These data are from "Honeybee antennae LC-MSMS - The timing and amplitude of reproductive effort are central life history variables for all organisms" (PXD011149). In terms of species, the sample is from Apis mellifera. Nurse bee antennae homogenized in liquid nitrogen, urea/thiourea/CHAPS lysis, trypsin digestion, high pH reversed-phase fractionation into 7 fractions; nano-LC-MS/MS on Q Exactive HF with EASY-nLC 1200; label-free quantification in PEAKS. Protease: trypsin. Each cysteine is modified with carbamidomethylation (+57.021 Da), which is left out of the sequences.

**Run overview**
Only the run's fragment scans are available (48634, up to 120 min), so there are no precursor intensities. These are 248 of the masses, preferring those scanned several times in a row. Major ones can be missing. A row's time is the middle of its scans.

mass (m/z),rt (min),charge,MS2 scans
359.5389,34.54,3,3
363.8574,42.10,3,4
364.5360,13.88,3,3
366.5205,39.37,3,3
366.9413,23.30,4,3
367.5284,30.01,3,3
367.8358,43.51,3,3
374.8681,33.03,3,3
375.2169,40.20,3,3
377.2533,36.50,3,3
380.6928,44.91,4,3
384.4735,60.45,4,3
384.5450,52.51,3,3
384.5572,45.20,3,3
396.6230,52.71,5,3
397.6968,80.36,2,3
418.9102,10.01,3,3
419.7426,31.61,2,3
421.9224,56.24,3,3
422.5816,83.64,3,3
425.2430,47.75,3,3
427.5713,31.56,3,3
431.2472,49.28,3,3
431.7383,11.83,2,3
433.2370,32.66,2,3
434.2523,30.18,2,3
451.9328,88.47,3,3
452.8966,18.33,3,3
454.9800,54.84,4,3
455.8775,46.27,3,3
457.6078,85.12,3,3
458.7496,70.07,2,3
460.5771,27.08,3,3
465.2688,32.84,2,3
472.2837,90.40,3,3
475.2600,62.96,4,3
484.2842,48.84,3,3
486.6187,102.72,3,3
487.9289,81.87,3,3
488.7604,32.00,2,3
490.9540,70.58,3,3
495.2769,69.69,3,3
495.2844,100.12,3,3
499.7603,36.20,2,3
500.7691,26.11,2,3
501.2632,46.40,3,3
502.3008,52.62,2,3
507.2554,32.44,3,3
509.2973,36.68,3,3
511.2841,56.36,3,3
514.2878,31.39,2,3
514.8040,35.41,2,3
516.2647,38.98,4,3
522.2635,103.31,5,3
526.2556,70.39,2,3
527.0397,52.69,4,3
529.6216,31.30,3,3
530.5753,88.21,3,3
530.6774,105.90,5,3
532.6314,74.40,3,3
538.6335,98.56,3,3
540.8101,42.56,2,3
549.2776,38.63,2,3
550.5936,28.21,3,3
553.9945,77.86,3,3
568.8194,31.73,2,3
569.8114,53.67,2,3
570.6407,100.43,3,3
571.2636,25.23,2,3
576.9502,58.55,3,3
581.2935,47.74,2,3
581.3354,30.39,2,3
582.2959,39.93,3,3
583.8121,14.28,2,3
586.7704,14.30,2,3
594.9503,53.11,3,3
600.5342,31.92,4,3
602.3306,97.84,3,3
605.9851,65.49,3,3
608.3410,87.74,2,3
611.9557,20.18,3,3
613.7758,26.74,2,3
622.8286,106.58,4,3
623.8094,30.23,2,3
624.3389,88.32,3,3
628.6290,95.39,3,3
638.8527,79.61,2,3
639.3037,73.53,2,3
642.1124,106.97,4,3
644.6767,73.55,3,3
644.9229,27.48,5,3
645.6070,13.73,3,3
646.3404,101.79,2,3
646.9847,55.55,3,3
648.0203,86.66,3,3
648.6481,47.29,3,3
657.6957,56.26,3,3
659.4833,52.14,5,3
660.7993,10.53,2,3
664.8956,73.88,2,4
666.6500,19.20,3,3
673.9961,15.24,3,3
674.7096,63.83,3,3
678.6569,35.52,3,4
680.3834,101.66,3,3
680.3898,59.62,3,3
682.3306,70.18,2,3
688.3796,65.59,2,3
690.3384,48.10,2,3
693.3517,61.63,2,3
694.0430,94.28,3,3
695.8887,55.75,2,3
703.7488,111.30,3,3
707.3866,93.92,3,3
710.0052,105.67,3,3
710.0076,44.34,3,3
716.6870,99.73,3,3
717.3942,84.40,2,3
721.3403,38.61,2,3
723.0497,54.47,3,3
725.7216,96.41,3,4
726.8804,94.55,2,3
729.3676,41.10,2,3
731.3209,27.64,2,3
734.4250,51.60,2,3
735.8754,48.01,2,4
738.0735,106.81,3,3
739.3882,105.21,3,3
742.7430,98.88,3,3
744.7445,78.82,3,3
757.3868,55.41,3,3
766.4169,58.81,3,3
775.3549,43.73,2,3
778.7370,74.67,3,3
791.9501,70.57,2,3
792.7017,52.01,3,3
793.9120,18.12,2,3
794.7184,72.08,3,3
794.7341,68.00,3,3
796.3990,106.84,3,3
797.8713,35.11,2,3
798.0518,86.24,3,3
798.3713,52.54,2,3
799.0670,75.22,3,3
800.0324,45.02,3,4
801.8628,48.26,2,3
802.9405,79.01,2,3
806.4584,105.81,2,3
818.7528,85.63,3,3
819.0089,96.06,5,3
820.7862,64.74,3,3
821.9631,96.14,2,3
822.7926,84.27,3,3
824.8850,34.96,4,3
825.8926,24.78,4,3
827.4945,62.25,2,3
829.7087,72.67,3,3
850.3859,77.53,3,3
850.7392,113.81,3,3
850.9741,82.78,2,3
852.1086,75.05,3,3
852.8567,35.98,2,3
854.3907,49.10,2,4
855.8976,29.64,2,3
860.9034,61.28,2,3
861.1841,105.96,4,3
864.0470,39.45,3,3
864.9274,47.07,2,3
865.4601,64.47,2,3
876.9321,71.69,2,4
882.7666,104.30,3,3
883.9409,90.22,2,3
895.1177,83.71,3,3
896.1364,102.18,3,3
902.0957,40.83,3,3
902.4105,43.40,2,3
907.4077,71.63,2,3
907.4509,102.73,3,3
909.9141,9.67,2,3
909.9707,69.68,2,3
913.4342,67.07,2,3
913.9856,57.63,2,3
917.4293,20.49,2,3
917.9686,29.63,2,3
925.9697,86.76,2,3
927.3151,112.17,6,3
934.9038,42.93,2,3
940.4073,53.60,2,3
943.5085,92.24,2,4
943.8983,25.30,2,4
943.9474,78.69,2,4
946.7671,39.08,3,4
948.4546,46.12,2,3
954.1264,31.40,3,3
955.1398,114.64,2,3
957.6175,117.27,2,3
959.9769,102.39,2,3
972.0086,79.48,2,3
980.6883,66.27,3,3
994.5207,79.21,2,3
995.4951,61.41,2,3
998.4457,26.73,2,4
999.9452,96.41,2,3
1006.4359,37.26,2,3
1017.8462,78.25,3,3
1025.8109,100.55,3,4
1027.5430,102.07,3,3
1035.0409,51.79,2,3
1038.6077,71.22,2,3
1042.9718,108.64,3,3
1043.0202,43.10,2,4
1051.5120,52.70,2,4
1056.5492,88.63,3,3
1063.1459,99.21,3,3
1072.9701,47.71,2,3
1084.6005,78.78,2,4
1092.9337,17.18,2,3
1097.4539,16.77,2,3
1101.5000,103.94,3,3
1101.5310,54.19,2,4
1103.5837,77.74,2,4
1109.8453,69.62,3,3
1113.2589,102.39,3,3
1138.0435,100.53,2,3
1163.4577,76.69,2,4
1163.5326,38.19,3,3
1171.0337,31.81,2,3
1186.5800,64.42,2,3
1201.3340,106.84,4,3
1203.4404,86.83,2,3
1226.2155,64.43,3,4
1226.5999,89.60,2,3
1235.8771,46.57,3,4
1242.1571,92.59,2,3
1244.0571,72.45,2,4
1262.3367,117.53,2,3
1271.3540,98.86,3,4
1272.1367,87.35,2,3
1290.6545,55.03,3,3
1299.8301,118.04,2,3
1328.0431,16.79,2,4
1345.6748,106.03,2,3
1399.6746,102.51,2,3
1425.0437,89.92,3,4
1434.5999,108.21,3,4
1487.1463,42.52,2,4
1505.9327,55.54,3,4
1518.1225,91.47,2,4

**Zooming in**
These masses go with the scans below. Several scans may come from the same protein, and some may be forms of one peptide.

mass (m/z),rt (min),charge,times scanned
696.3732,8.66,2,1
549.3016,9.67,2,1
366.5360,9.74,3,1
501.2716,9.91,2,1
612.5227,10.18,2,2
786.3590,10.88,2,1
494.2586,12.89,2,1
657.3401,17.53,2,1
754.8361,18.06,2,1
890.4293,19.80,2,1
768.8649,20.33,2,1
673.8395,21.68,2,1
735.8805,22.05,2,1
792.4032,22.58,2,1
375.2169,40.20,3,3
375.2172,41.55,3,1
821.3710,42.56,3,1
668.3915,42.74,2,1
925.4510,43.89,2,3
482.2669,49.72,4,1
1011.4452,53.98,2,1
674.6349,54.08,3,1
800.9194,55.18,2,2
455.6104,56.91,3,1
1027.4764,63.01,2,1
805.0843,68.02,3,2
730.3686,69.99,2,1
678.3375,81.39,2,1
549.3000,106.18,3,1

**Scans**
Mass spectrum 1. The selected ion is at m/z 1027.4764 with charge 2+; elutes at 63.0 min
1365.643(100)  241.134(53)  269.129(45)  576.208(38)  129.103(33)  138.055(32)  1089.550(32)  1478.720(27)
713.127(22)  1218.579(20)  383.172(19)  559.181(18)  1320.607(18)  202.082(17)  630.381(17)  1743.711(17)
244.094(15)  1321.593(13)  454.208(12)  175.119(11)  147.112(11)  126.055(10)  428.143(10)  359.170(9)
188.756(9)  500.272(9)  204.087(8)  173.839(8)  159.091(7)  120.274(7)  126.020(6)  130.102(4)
Best match: SNENMIFENESELQEIK
Assignment confidence: 90%
Other contenders: none
From: Uncharacterized protein LOC551356 isoform X1 (LOC551356, A0A7M7MXR6)
Peak labels: 129.103 -> y1-H2O | 147.112 -> y1 | 202.082 -> b2 | 244.094 -> internal NE | 428.143 -> b4-NH3 | 500.272 -> y4-NH3 | 559.181 -> b5-NH3 | 576.208 -> b5 | 630.381 -> y5 | 1089.550 -> y9 | 1218.579 -> y10 | 1365.643 -> y11 | 1478.720 -> y12

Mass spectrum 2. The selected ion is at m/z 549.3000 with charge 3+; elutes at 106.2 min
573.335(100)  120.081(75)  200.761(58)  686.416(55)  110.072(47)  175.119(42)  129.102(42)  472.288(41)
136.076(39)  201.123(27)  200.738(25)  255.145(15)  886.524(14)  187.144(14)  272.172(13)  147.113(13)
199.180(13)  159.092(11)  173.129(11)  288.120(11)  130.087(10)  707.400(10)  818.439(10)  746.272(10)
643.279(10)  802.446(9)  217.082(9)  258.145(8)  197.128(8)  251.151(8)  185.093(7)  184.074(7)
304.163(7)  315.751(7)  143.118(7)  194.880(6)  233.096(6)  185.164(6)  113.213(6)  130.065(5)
Best match: EMLSEAVSLLTSLPR
Assignment confidence: 90%
Other contenders: none
From: Uncharacterized protein LOC551356 isoform X1 (LOC551356, A0A7M7MXR6)
Peak labels: 175.119 -> y1 | 233.096 -> a2 | 255.145 -> y2-NH3 | 258.145 -> internal AVS | 272.172 -> y2 | 288.120 -> internal SEA | 472.288 -> y4 | 573.335 -> y5 | 643.279 -> b6-H2O | 686.416 -> y6

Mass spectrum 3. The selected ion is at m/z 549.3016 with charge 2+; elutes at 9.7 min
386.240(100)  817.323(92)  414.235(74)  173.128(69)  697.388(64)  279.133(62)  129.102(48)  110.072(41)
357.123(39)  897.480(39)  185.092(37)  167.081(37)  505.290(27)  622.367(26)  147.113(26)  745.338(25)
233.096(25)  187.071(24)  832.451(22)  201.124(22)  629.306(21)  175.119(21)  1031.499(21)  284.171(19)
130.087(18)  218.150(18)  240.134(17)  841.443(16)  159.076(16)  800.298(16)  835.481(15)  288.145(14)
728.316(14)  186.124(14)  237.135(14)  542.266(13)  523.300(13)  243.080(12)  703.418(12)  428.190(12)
Best match: TVAQDVTVHK
Assignment confidence: 90%
Other contenders: none
From: Uncharacterized protein LOC551356 isoform X1 (LOC551356, A0A7M7MXR6)
Peak labels: 110.072 -> H immonium | 129.102 -> y1-H2O | 130.087 -> y1-NH3 | 147.113 -> y1 | 173.128 -> a2 | 201.124 -> b2 | 284.171 -> y2 | 897.480 -> y8
Likely co-fragmented peptide: EMNVVHPAAK, 2+, precursor 548.28. Ions: 218.150 -> y2 | 386.240 -> y4 | 523.300 -> y5 | 622.367 -> y6 | 835.481 -> y8

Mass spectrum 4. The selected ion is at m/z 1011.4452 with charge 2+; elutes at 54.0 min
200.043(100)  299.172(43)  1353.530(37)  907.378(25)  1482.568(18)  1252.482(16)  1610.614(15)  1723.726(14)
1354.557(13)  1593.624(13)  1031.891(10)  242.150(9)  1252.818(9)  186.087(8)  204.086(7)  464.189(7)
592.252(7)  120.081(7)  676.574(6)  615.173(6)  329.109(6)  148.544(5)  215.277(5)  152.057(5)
Best match: NALLQETSEEWEQCER
Assignment confidence: 99%
Other contenders: none
From: Uncharacterized protein LOC551356 isoform X1 (LOC551356, A0A7M7MXR6)
Peak labels: 186.087 -> b2 | 242.150 -> internal LQ | 299.172 -> b3 | 464.189 -> y3 | 592.252 -> y4 | 907.378 -> y6 | 1252.482 -> y9 | 1353.530 -> y10 | 1482.568 -> y11 | 1593.624 -> y12-NH3 | 1610.614 -> y12 | 1723.726 -> y13

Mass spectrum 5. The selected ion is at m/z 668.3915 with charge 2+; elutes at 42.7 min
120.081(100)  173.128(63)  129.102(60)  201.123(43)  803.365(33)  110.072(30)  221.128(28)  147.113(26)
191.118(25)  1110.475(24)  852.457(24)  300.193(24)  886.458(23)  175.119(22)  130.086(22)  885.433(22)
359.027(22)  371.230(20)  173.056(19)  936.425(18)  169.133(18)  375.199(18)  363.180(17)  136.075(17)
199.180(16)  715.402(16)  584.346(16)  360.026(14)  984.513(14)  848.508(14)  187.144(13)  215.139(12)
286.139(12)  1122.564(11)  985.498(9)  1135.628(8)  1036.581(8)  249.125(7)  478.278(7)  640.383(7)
Best match: SIVALHNLINNK
Assignment confidence: 99%
Other contenders: none
From: 26S proteasome non-ATPase regulatory subunit 7 (408413, A0A7M7R2P6)
Peak labels: 110.072 -> H immonium | 129.102 -> y1-H2O | 130.086 -> y1-NH3 | 147.113 -> y1 | 173.128 -> a2 | 201.123 -> b2 | 300.193 -> b3 | 371.230 -> b4 | 375.199 -> y3 | 478.278 -> internal LHNL | 584.346 -> y5-NH3 | 715.402 -> y6 | 848.508 -> b8 | 852.457 -> y7 | 1036.581 -> y9

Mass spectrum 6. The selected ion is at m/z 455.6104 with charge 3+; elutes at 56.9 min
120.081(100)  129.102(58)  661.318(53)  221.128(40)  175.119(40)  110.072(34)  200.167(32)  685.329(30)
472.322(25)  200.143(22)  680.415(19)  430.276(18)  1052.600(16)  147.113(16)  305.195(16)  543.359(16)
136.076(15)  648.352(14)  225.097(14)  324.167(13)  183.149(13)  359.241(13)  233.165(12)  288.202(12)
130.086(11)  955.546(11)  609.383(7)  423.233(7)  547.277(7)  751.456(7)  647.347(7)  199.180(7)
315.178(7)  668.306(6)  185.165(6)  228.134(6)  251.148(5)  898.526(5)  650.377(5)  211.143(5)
Best match: IKAPGFAHLAALR
Assignment confidence: 99%
Other contenders: none
From: Complex I-49kD (413891, A0A7M7IJJ4)
Peak labels: 110.072 -> H immonium | 120.081 -> F immonium | 175.119 -> y1 | 288.202 -> y2 | 359.241 -> y3 | 430.276 -> y4 | 543.359 -> y5 | 680.415 -> y6 | 751.456 -> y7 | 898.526 -> y8 | 955.546 -> y9 | 1052.600 -> y10

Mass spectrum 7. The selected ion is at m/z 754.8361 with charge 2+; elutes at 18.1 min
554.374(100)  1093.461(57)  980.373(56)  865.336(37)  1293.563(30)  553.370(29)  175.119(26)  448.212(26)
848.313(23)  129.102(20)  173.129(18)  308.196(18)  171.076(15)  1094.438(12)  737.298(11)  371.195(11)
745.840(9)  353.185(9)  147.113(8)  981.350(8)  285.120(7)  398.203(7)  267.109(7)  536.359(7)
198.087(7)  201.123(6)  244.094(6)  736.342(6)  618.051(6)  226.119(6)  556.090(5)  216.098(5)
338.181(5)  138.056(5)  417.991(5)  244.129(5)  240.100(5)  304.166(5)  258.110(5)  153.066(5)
Best match: QSSILDQCEGSER
Assignment confidence: 99%
Other contenders: none
From: Uncharacterized protein LOC551356 isoform X1 (LOC551356, A0A7M7MXR6)
Peak labels: 173.129 -> internal SI-CO | 175.119 -> y1 | 198.087 -> b2-H2O | 201.123 -> internal SI | 216.098 -> b2 | 244.094 -> internal DQ | 285.120 -> b3-H2O | 304.166 -> y2 | 398.203 -> b4-H2O | 448.212 -> y4 | 737.298 -> y6 | 745.840 -> precursor-H2O²⁺ | 848.313 -> y7-NH3 | 865.336 -> y7 | 980.373 -> y8 | 1093.461 -> y9 | 1293.563 -> y11

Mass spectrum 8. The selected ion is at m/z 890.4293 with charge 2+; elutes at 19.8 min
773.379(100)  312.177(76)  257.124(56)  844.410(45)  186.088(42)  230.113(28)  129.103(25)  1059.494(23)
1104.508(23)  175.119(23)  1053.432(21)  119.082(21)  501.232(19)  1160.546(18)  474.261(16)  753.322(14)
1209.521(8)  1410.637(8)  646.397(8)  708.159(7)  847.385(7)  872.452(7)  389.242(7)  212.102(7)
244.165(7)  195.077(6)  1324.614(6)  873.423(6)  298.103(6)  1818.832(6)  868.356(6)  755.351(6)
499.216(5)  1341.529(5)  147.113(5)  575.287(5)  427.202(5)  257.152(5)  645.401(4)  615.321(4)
Best match: ANALSYTSQAPSDAQQK
Assignment confidence: 99%
Other contenders: none
From: Uncharacterized protein LOC551356 isoform X1 (LOC551356, A0A7M7MXR6)
Peak labels: 129.103 -> y1-H2O | 147.113 -> y1 | 186.088 -> b2 | 257.124 -> b3 | 474.261 -> y4 | 755.351 -> y7-H2O | 773.379 -> y7 | 844.410 -> y8 | 1059.494 -> y10 | 1104.508 -> b11 | 1160.546 -> y11 | 1410.637 -> y13

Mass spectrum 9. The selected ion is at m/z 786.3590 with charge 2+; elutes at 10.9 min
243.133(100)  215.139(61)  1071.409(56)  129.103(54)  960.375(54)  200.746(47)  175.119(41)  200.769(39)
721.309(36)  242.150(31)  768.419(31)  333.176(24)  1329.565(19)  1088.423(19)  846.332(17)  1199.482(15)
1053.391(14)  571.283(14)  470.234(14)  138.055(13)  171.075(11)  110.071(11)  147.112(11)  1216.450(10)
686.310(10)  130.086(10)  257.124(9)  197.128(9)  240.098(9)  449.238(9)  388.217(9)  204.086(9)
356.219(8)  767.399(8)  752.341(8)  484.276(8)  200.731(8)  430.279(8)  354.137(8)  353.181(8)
Best match: LELQQNCDTHGEK
Assignment confidence: 99%
Other contenders: none
From: Uncharacterized protein LOC551356 isoform X1 (LOC551356, A0A7M7MXR6)
Peak labels: 110.071 -> H immonium | 129.103 -> y1-H2O | 130.086 -> y1-NH3 | 147.112 -> y1 | 215.139 -> a2 | 242.150 -> internal LQ | 243.133 -> b2 | 257.124 -> internal QQ | 333.176 -> y3 | 354.137 -> internal DTH | 356.219 -> b3 | 470.234 -> y4 | 484.276 -> b4 | 571.283 -> y5 | 686.310 -> y6 | 721.309 -> y12-NH3²⁺ | 846.332 -> y7 | 960.375 -> y8 | 1071.409 -> y9-NH3 | 1088.423 -> y9 | 1199.482 -> y10-NH3 | 1329.565 -> y11

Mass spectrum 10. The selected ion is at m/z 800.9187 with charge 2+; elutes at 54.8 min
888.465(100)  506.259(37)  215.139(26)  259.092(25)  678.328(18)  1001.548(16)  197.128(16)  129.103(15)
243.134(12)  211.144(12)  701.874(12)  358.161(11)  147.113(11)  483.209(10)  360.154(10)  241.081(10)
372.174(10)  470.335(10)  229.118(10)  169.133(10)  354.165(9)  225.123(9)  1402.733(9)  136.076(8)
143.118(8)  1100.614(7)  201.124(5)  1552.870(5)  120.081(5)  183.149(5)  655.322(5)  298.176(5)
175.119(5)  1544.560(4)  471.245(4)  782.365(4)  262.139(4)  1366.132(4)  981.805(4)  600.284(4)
Best match: ELEEVIPISVEESK
Assignment confidence: 99%
Other contenders: none
From: Uncharacterized protein LOC551356 isoform X1 (LOC551356, A0A7M7MXR6)
Peak labels: 129.103 -> y1-H2O | 147.113 -> y1 | 183.149 -> internal IP-CO | 201.124 -> internal IS | 211.144 -> internal IP | 215.139 -> a2 | 225.123 -> b2-H2O | 229.118 -> internal EV | 241.081 -> internal EE-H2O | 243.134 -> b2 | 259.092 -> internal EE | 298.176 -> internal PIS | 354.165 -> b3-H2O | 358.161 -> internal EEV | 372.174 -> b3 | 471.245 -> internal LEEV | 483.209 -> b4-H2O | 600.284 -> b5 | 678.328 -> y6 | 888.465 -> y8 | 1001.548 -> y9 | 1100.614 -> y10

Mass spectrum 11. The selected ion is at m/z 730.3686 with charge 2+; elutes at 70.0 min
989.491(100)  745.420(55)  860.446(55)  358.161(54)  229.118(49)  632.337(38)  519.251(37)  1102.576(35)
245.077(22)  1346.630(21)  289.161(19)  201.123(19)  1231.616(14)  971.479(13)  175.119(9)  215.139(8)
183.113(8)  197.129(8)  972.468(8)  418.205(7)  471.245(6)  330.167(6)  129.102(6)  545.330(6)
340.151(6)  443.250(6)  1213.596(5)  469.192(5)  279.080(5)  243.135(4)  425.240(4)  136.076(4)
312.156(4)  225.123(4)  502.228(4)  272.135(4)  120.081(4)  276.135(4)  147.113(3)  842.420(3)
Best match: LDEIEDLLTENR
Assignment confidence: 99%
Other contenders: none
From: Complex I-49kD (413891, A0A7M7IJJ4)
Peak labels: 175.119 -> y1 | 197.129 -> internal LT-H2O | 201.123 -> a2 | 215.139 -> internal LT | 225.123 -> internal EI-H2O | 229.118 -> b2 | 243.135 -> internal EI | 245.077 -> internal DE | 272.135 -> y2-NH3 | 289.161 -> y2 | 330.167 -> a3 | 340.151 -> b3-H2O | 358.161 -> b3 | 418.205 -> y3 | 443.250 -> a4 | 471.245 -> b4 | 502.228 -> y4-NH3 | 519.251 -> y4 | 632.337 -> y5 | 745.420 -> y6 | 860.446 -> y7 | 971.479 -> y8-H2O | 972.468 -> y8-NH3 | 989.491 -> y8 | 1102.576 -> y9 | 1213.596 -> y10-H2O | 1231.616 -> y10

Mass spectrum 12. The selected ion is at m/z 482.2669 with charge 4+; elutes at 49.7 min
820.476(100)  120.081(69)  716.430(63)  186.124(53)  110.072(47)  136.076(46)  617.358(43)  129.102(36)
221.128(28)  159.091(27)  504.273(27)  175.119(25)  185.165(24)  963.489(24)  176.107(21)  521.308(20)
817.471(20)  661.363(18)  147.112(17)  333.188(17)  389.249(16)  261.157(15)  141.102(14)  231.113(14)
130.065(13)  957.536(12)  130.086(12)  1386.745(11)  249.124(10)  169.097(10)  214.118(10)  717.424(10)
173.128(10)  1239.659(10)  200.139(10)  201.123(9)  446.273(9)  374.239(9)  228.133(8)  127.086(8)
Best match: NVVINFGPQHPAAHGVLR
Assignment confidence: 85%
Other contenders: MVLMKQTLAHQQQKNK 5%
More than one sequence is compatible with the scan.
From: Complex I-49kD (413891, A0A7M7IJJ4)
Peak labels for the leading candidate: 110.072 -> H immonium | 120.081 -> F immonium | 175.119 -> y1 | 186.124 -> a2 | 214.118 -> b2 | 820.476 -> y8 | 957.536 -> y9 | 1239.659 -> y12 | 1386.745 -> y13

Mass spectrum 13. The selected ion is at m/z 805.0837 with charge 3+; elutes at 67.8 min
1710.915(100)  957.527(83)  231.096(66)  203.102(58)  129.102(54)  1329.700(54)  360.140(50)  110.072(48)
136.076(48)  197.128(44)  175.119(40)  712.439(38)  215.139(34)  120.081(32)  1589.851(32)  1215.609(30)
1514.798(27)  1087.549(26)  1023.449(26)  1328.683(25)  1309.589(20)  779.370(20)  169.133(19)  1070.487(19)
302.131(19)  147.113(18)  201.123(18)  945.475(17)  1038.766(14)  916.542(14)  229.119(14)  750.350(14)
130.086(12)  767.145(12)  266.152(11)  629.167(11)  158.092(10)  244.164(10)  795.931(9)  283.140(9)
Best match: TEEITEPVSVIEEPLKVEESR
Assignment confidence: 90%
Other contenders: none
From: Uncharacterized protein LOC551356 isoform X1 (LOC551356, A0A7M7MXR6)
Peak labels: 158.092 -> y1-NH3 | 169.133 -> internal PV-CO | 175.119 -> y1 | 197.128 -> internal PV | 201.123 -> internal VE-CO | 203.102 -> a2 | 215.139 -> internal IT | 229.119 -> internal VE | 231.096 -> b2 | 360.140 -> b3 | 957.527 -> y8 | 1215.609 -> y10 | 1328.683 -> y11 | 1514.798 -> y13 | 1710.915 -> y15

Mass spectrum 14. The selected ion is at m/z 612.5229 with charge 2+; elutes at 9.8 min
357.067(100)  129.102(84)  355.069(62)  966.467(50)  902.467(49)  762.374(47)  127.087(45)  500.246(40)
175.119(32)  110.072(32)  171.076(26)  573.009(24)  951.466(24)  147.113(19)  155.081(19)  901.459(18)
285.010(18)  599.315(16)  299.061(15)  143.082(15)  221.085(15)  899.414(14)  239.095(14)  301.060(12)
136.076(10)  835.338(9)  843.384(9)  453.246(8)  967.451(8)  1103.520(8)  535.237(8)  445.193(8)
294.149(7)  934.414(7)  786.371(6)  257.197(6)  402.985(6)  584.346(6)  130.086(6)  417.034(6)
Best match: no confident match

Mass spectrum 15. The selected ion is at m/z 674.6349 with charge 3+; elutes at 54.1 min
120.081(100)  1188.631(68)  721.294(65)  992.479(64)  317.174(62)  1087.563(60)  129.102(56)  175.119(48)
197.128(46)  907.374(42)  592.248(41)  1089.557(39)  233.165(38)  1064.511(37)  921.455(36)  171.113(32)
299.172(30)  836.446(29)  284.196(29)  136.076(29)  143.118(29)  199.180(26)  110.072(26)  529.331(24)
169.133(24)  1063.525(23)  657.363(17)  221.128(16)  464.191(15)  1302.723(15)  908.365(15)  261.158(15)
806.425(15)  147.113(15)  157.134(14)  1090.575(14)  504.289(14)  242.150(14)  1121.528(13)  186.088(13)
The same neutral mass as scan 4, at another charge and at about the same time. The peaks in common include scan 4's b2, b3, y3, y4 and y6.
Best match: NALLQETSEEWEQCER
Assignment confidence: 90%
Other contenders: none
From: Uncharacterized protein LOC551356 isoform X1 (LOC551356, A0A7M7MXR6)
Peak labels: 175.119 -> y1 | 186.088 -> b2 | 299.172 -> b3 | 464.191 -> y3 | 592.248 -> y4 | 721.294 -> y5 | 907.374 -> y6

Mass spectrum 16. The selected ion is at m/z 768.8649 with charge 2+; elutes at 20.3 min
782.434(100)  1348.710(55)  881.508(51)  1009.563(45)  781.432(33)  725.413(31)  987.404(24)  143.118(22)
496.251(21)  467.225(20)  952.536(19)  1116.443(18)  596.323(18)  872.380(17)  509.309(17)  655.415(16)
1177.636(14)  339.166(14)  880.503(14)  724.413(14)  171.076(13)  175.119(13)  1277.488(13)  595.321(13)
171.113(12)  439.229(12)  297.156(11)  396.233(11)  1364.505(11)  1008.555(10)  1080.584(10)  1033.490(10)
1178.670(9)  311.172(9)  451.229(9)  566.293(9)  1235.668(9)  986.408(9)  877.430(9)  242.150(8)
Best match: IQECEATLASATDK
Assignment confidence: 60%
Other contenders: none
From: Uncharacterized protein LOC551356 isoform X1 (LOC551356, A0A7M7MXR6), if the peptide is right
Peak labels: 242.150 -> b2 | 439.229 -> y9²⁺

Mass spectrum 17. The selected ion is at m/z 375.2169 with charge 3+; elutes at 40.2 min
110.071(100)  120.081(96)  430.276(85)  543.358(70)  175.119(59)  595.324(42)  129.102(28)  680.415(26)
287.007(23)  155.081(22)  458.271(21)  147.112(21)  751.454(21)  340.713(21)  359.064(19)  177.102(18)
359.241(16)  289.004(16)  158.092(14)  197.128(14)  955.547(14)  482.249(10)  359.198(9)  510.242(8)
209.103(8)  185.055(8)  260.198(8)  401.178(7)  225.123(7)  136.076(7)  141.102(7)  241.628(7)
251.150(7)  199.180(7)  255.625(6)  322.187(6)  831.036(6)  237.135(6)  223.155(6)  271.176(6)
Compared with scan 6, the neutral mass is about 241.18 Da lighter. Shared peaks include that scan's y1, y3, y4, y5, y6, y7 and y9.
Best match: APGFAHLAALR
Assignment confidence: 99%
Other contenders: none
From: Complex I-49kD (413891, A0A7M7IJJ4)
Peak labels: 110.071 -> H immonium | 120.081 -> F immonium | 141.102 -> a2 | 155.081 -> internal PG | 158.092 -> y1-NH3 | 175.119 -> y1 | 209.103 -> internal AH | 223.155 -> internal HL-CO | 251.150 -> internal HL | 271.176 -> y2-NH3 | 322.187 -> internal AHL | 340.713 -> y6²⁺ | 359.241 -> y3 | 430.276 -> y4 | 510.242 -> internal PGFAH | 543.358 -> y5 | 680.415 -> y6 | 751.454 -> y7 | 955.547 -> y9

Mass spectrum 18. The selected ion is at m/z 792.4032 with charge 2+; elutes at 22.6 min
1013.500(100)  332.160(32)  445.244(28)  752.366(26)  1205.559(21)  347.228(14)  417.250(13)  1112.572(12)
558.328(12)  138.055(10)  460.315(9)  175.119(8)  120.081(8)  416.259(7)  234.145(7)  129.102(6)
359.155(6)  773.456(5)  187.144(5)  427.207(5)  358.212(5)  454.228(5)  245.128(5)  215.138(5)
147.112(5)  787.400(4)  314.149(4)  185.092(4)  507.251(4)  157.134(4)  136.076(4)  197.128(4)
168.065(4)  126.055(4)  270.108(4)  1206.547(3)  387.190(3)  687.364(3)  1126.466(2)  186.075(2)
Best match: AIDTAVPEQQDQLR
Assignment confidence: 90%
Other contenders: none
From: Uncharacterized protein LOC551356 isoform X1 (LOC551356, A0A7M7MXR6)
Peak labels: 157.134 -> a2 | 175.119 -> y1 | 416.259 -> y3 | 454.228 -> b5-H2O | 507.251 -> y8²⁺ | 787.400 -> y6 | 1013.500 -> y8 | 1112.572 -> y9

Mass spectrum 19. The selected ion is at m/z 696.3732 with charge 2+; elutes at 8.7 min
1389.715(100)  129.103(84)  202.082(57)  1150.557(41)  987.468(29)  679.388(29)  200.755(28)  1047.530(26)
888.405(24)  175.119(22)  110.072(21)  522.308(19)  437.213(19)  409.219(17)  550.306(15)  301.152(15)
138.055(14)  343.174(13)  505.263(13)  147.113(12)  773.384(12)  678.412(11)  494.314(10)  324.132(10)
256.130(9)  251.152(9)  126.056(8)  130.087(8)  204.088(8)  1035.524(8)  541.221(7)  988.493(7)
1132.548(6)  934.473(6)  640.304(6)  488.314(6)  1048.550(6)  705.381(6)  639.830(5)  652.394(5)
Best match: IKDTTQTVQTEK
Assignment confidence: 90%
Other contenders: none
From: Uncharacterized protein LOC551356 isoform X1 (LOC551356, A0A7M7MXR6)
Peak labels: 129.103 -> y1-H2O | 130.087 -> y1-NH3 | 147.113 -> y1 | 505.263 -> y4 | 639.830 -> y11²⁺ | 705.381 -> y6 | 934.473 -> y8 | 1035.524 -> y9 | 1132.548 -> y10-H2O | 1150.557 -> y10

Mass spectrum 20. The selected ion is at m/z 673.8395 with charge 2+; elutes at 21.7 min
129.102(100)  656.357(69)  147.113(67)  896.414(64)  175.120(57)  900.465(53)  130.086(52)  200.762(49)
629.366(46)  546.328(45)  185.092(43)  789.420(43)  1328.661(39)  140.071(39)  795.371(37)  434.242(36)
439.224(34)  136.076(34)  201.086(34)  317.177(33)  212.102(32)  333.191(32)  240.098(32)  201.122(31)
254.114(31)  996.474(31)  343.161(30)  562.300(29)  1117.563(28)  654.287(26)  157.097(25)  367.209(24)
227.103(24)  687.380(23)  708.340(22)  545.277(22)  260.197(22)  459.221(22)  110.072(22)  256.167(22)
Best match: QTAEQNLQTWK
Assignment confidence: 99%
Other contenders: none
From: Uncharacterized protein LOC551356 isoform X1 (LOC551356, A0A7M7MXR6)
Peak labels: 129.102 -> y1-H2O | 130.086 -> y1-NH3 | 147.113 -> y1 | 212.102 -> b2-H2O | 333.191 -> y2 | 434.242 -> y3 | 545.277 -> y4-NH3 | 562.300 -> y4 | 654.287 -> b6-H2O | 789.420 -> y6 | 896.414 -> b8-NH3 | 900.465 -> y7-NH3 | 996.474 -> b9-H2O | 1117.563 -> y9

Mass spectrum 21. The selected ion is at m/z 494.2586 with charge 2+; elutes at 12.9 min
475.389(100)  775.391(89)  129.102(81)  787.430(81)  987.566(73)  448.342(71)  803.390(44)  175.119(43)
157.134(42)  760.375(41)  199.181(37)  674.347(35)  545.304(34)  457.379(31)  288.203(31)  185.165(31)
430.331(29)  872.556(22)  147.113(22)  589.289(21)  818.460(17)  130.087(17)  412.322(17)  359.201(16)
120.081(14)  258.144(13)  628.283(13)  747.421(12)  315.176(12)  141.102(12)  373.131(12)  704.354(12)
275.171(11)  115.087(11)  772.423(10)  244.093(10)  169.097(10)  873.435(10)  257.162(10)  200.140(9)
Best match: ALGDDLQQK
Assignment confidence: 90%
Other contenders: none
From: Uncharacterized protein LOC551356 isoform X1 (LOC551356, A0A7M7MXR6)
Peak labels: 129.102 -> y1-H2O | 130.087 -> y1-NH3 | 147.113 -> y1 | 157.134 -> a2 | 257.162 -> y2-H2O | 258.144 -> y2-NH3 | 275.171 -> y2 | 803.390 -> y7

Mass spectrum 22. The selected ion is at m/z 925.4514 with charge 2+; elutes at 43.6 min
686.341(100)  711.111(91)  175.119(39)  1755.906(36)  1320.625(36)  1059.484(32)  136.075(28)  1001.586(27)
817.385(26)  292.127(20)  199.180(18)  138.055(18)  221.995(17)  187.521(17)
Best match: IIYQCLNQMPEGEVR
Assignment confidence: 90%
Other contenders: none
From: Complex I-49kD (413891, A0A7M7IJJ4)
Peak labels: 136.075 -> Y immonium | 175.119 -> y1 | 199.180 -> a2 | 292.127 -> internal YQ | 686.341 -> y6 | 817.385 -> y7 | 1059.484 -> y9

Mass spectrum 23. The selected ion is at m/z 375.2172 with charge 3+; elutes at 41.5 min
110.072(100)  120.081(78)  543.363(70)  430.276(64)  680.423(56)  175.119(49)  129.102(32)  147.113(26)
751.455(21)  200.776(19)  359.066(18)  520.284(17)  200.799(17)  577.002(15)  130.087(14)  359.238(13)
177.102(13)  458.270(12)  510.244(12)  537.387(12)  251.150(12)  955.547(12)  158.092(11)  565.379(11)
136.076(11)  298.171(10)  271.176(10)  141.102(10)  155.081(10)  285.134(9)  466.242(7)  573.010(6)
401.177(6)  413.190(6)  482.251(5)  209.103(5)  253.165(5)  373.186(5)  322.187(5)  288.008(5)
Same precursor as scan 17. Recurring here: scan 17's y1, y3, y4, y5, y6, y7 and y9.
Best match: APGFAHLAALR
Assignment confidence: 99%
Other contenders: none
From: Complex I-49kD (413891, A0A7M7IJJ4)
Peak labels: 110.072 -> H immonium | 120.081 -> F immonium | 141.102 -> a2 | 155.081 -> internal PG | 158.092 -> y1-NH3 | 175.119 -> y1 | 209.103 -> internal AH | 251.150 -> internal HL | 271.176 -> y2-NH3 | 322.187 -> internal AHL | 359.238 -> y3 | 373.186 -> b4 | 413.190 -> internal GFAH | 430.276 -> y4 | 510.244 -> internal PGFAH | 543.363 -> y5 | 680.423 -> y6 | 751.455 -> y7 | 955.547 -> y9

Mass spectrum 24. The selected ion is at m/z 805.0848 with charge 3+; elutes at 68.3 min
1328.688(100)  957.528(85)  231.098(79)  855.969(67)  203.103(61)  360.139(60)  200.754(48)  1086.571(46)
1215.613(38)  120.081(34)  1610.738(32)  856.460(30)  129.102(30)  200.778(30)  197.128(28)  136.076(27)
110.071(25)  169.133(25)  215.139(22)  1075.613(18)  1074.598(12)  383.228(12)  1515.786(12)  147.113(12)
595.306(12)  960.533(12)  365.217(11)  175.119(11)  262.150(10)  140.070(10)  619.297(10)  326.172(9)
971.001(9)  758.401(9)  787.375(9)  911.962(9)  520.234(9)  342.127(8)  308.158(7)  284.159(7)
The same precursor as scan 13 and at about the same time. Recurring here: scan 13's b2, b3, y1, y8, y10 and y11.
Best match: TEEITEPVSVIEEPLKVEESR
Assignment confidence: 99%
Other contenders: none
From: Uncharacterized protein LOC551356 isoform X1 (LOC551356, A0A7M7MXR6)
Peak labels: 169.133 -> internal PV-CO | 175.119 -> y1 | 197.128 -> internal PV | 203.103 -> a2 | 215.139 -> internal IT | 231.098 -> b2 | 262.150 -> y2 | 284.159 -> internal PVS | 308.158 -> internal EPV-H2O | 326.172 -> internal EPV | 342.127 -> b3-H2O | 360.139 -> b3 | 383.228 -> internal PVSV | 520.234 -> y4 | 619.297 -> y5 | 855.969 -> y15²⁺ | 911.962 -> y16-NH3²⁺ | 957.528 -> y8 | 971.001 -> y17²⁺ | 1086.571 -> y9 | 1215.613 -> y10 | 1328.688 -> y11

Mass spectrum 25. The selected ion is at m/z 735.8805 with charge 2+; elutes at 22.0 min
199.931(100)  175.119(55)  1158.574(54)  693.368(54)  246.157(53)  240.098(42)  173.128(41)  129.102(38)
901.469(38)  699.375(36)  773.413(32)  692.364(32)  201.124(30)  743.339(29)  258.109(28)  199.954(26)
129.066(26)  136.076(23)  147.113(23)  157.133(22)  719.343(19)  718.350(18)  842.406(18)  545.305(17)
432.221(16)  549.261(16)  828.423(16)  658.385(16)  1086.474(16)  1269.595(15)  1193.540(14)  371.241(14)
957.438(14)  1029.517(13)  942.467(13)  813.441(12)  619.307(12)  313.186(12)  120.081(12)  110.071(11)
Best match: ALQEQQDIIQER
Assignment confidence: 99%
Other contenders: none
From: a variant or close relative of Uncharacterized protein LOC551356 isoform X1 (LOC551356, A0A7M7MXR6)
Peak labels: 157.133 -> a2 | 175.119 -> y1 | 313.186 -> b3 | 432.221 -> y3 | 545.305 -> y4 | 658.385 -> y5 | 773.413 -> y6 | 901.469 -> y7 | 1029.517 -> y8 | 1158.574 -> y9 | 1269.595 -> y10-NH3

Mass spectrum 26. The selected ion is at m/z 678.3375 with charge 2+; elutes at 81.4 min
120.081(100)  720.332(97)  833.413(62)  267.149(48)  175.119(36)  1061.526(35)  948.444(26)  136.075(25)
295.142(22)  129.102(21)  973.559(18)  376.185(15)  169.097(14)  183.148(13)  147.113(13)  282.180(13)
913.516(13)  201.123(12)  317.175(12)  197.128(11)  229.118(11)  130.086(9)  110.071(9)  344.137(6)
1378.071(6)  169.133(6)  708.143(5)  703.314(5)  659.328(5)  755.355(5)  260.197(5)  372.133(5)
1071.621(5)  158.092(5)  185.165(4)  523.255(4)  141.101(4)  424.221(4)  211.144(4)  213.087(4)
Best match: FFLDLPSMTER
Assignment confidence: 99%
Other contenders: none
From: Uncharacterized protein LOC551356 isoform X1 (LOC551356, A0A7M7MXR6)
Peak labels: 120.081 -> F immonium | 158.092 -> y1-NH3 | 175.119 -> y1 | 183.148 -> internal LP-CO | 201.123 -> internal LD-CO | 211.144 -> internal LP | 229.118 -> internal LD | 267.149 -> a2 | 295.142 -> b2 | 376.185 -> internal FLD | 523.255 -> b4 | 720.332 -> y6 | 833.413 -> y7 | 948.444 -> y8 | 1061.526 -> y9

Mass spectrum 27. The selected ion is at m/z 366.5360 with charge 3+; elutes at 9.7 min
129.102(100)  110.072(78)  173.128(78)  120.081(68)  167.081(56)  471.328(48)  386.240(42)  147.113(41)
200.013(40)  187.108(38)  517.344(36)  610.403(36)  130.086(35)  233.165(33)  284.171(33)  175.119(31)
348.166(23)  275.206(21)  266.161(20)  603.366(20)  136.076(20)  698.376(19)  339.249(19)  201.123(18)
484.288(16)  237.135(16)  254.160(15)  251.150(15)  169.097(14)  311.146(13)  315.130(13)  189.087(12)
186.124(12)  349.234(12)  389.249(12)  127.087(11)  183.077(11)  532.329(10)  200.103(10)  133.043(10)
The same neutral mass as scan 3, in a different charge state and at about the same time. Shared peaks include that scan's b2, y1 and y2.
Best match: TVAQDVTVHK
Assignment confidence: 99%
Other contenders: none
From: Uncharacterized protein LOC551356 isoform X1 (LOC551356, A0A7M7MXR6)
Peak labels: 110.072 -> H immonium | 129.102 -> y1-H2O | 130.086 -> y1-NH3 | 147.113 -> y1 | 173.128 -> a2 | 201.123 -> b2 | 266.161 -> y2-H2O | 284.171 -> y2 | 315.130 -> internal AQD | 484.288 -> y4 | 698.376 -> y6

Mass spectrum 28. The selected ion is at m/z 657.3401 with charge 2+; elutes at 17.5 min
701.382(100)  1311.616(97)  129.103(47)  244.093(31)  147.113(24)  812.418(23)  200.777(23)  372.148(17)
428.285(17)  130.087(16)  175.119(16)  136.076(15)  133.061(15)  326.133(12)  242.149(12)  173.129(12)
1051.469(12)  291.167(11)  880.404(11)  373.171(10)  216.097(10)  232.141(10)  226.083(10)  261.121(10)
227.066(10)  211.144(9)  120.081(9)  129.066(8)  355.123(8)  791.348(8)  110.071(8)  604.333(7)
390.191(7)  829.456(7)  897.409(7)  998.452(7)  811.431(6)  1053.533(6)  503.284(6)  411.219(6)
Best match: DQQLQPTLQDK
Assignment confidence: 99%
Other contenders: none
From: Uncharacterized protein LOC551356 isoform X1 (LOC551356, A0A7M7MXR6)
Peak labels: 129.103 -> y1-H2O | 130.087 -> y1-NH3 | 147.113 -> y1 | 216.097 -> a2 | 226.083 -> b2-H2O | 227.066 -> b2-NH3 | 242.149 -> internal QL | 244.093 -> b2 | 355.123 -> b3-NH3 | 372.148 -> b3 | 373.171 -> y3-NH3 | 390.191 -> y3 | 503.284 -> y4 | 604.333 -> y5 | 701.382 -> y6 | 811.431 -> y7-H2O | 812.418 -> y7-NH3 | 829.456 -> y7

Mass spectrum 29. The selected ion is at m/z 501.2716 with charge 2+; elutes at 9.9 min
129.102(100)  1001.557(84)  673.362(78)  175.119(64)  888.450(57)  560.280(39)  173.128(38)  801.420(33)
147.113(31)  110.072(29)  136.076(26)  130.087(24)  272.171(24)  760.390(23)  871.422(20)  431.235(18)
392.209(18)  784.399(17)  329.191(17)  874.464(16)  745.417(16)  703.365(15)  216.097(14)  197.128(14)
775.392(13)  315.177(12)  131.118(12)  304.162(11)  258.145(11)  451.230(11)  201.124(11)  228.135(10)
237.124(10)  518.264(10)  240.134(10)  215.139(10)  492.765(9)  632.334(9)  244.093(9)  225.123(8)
Best match: LSQLEQQR
Assignment confidence: 98%
Other contenders: none
From: Uncharacterized protein LOC551356 isoform X1 (LOC551356, A0A7M7MXR6)
Peak labels: 173.128 -> a2 | 175.119 -> y1 | 201.124 -> b2 | 216.097 -> internal SQ | 392.209 -> y6-H2O²⁺ | 431.235 -> y3 | 492.765 -> precursor-NH3²⁺ | 560.280 -> y4 | 673.362 -> y5 | 784.399 -> y6-NH3 | 801.420 -> y6 | 871.422 -> y7-NH3 | 888.450 -> y7

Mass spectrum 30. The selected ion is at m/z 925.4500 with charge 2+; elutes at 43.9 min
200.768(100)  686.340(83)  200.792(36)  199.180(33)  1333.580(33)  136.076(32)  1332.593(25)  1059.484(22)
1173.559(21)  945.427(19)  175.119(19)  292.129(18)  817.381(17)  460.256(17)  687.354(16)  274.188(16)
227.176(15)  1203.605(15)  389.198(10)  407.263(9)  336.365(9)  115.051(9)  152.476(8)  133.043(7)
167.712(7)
Same precursor as scan 22 and at about the same time. Recurring here: that scan's y1, y6, y7 and y9.
Best match: IIYQCLNQMPEGEVR
Assignment confidence: 99%
Other contenders: none
From: Complex I-49kD (413891, A0A7M7IJJ4)
Peak labels: 133.043 -> C(cam) immonium | 136.076 -> Y immonium | 175.119 -> y1 | 199.180 -> a2 | 227.176 -> b2 | 274.188 -> y2 | 292.129 -> internal YQ | 460.256 -> y4 | 686.340 -> y6 | 817.381 -> y7 | 945.427 -> y8 | 1059.484 -> y9 | 1332.593 -> y11

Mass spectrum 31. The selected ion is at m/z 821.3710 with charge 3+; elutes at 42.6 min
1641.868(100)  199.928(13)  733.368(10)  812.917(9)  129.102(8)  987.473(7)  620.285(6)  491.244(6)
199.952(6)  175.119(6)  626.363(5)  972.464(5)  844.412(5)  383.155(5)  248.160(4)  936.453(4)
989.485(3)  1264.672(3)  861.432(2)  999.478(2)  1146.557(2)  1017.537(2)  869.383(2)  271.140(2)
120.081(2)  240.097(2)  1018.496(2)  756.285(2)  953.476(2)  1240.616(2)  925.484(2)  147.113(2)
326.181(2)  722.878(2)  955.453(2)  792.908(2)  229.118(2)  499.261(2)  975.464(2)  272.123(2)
Best match: VGNMQNELESNEQQQLENETK
Assignment confidence: 90%
Other contenders: none
From: Uncharacterized protein LOC551356 isoform X1 (LOC551356, A0A7M7MXR6)
Peak labels: 129.102 -> a2 | 147.113 -> y1 | 248.160 -> y2 | 271.140 -> b3 | 491.244 -> y4 | 620.285 -> y5 | 733.368 -> y6 | 756.285 -> b7-NH3 | 844.412 -> y7-NH3 | 861.432 -> y7 | 869.383 -> b8-NH3 | 972.464 -> y8-NH3 | 989.485 -> y8

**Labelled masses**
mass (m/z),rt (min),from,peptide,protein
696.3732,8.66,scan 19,IKDTTQTVQTEK,Uncharacterized protein LOC551356 isoform X1 (A0A7M7MXR6)
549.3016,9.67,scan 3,TVAQDVTVHK,Uncharacterized protein LOC551356 isoform X1 (A0A7M7MXR6)
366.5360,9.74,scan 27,TVAQDVTVHK,Uncharacterized protein LOC551356 isoform X1 (A0A7M7MXR6)
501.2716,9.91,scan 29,LSQLEQQR,Uncharacterized protein LOC551356 isoform X1 (A0A7M7MXR6)
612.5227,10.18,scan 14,no label,-
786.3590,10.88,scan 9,LELQQNCDTHGEK,Uncharacterized protein LOC551356 isoform X1 (A0A7M7MXR6)
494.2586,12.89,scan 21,ALGDDLQQK,Uncharacterized protein LOC551356 isoform X1 (A0A7M7MXR6)
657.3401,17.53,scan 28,DQQLQPTLQDK,Uncharacterized protein LOC551356 isoform X1 (A0A7M7MXR6)
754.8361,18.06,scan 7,QSSILDQCEGSER,Uncharacterized protein LOC551356 isoform X1 (A0A7M7MXR6)
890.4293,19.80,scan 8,ANALSYTSQAPSDAQQK,Uncharacterized protein LOC551356 isoform X1 (A0A7M7MXR6)
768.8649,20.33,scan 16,IQECEATLASATDK (uncertain),"Uncharacterized protein LOC551356 isoform X1 (A0A7M7MXR6), if the peptide is right"
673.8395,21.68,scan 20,QTAEQNLQTWK,Uncharacterized protein LOC551356 isoform X1 (A0A7M7MXR6)
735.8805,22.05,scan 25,ALQEQQDIIQER,a variant or close relative of Uncharacterized protein LOC551356 isoform X1 (A0A7M7MXR6)
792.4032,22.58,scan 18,AIDTAVPEQQDQLR,Uncharacterized protein LOC551356 isoform X1 (A0A7M7MXR6)
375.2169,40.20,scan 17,APGFAHLAALR,Complex I-49kD (A0A7M7IJJ4)
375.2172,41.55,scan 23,APGFAHLAALR,Complex I-49kD (A0A7M7IJJ4)
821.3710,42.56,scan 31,VGNMQNELESNEQQQLENETK,Uncharacterized protein LOC551356 isoform X1 (A0A7M7MXR6)
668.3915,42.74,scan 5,SIVALHNLINNK,26S proteasome non-ATPase regulatory subunit 7 (A0A7M7R2P6)
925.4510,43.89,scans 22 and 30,IIYQCLNQMPEGEVR,Complex I-49kD (A0A7M7IJJ4)
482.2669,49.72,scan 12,NVVINFGPQHPAAHGVLR,Complex I-49kD (A0A7M7IJJ4)
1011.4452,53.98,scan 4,NALLQETSEEWEQCER,Uncharacterized protein LOC551356 isoform X1 (A0A7M7MXR6)
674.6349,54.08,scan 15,NALLQETSEEWEQCER,Uncharacterized protein LOC551356 isoform X1 (A0A7M7MXR6)
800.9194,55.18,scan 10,ELEEVIPISVEESK,Uncharacterized protein LOC551356 isoform X1 (A0A7M7MXR6)
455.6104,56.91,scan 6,IKAPGFAHLAALR,Complex I-49kD (A0A7M7IJJ4)
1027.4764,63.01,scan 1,SNENMIFENESELQEIK,Uncharacterized protein LOC551356 isoform X1 (A0A7M7MXR6)
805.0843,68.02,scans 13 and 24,TEEITEPVSVIEEPLKVEESR,Uncharacterized protein LOC551356 isoform X1 (A0A7M7MXR6)
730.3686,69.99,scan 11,LDEIEDLLTENR,Complex I-49kD (A0A7M7IJJ4)
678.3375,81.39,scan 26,FFLDLPSMTER,Uncharacterized protein LOC551356 isoform X1 (A0A7M7MXR6)
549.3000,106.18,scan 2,EMLSEAVSLLTSLPR,Uncharacterized protein LOC551356 isoform X1 (A0A7M7MXR6)

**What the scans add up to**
- Scans 1, 2, 3, 4, 7, 8, 9, 10, 13, 15, 18, 19, 20, 21, 24, 25, 26, 27, 28, 29 and 31: 18 peptides of Uncharacterized protein LOC551356 isoform X1 (LOC551356, A0A7M7MXR6) or of its close relatives. Scan 16 may belong here too.
- Scans 6, 11, 12, 17, 22, 23 and 30: 5 peptides of Complex I-49kD (413891, A0A7M7IJJ4). These scans cover residues 102-119, 278-289, 366-380 and 447-459 of its 486 residues.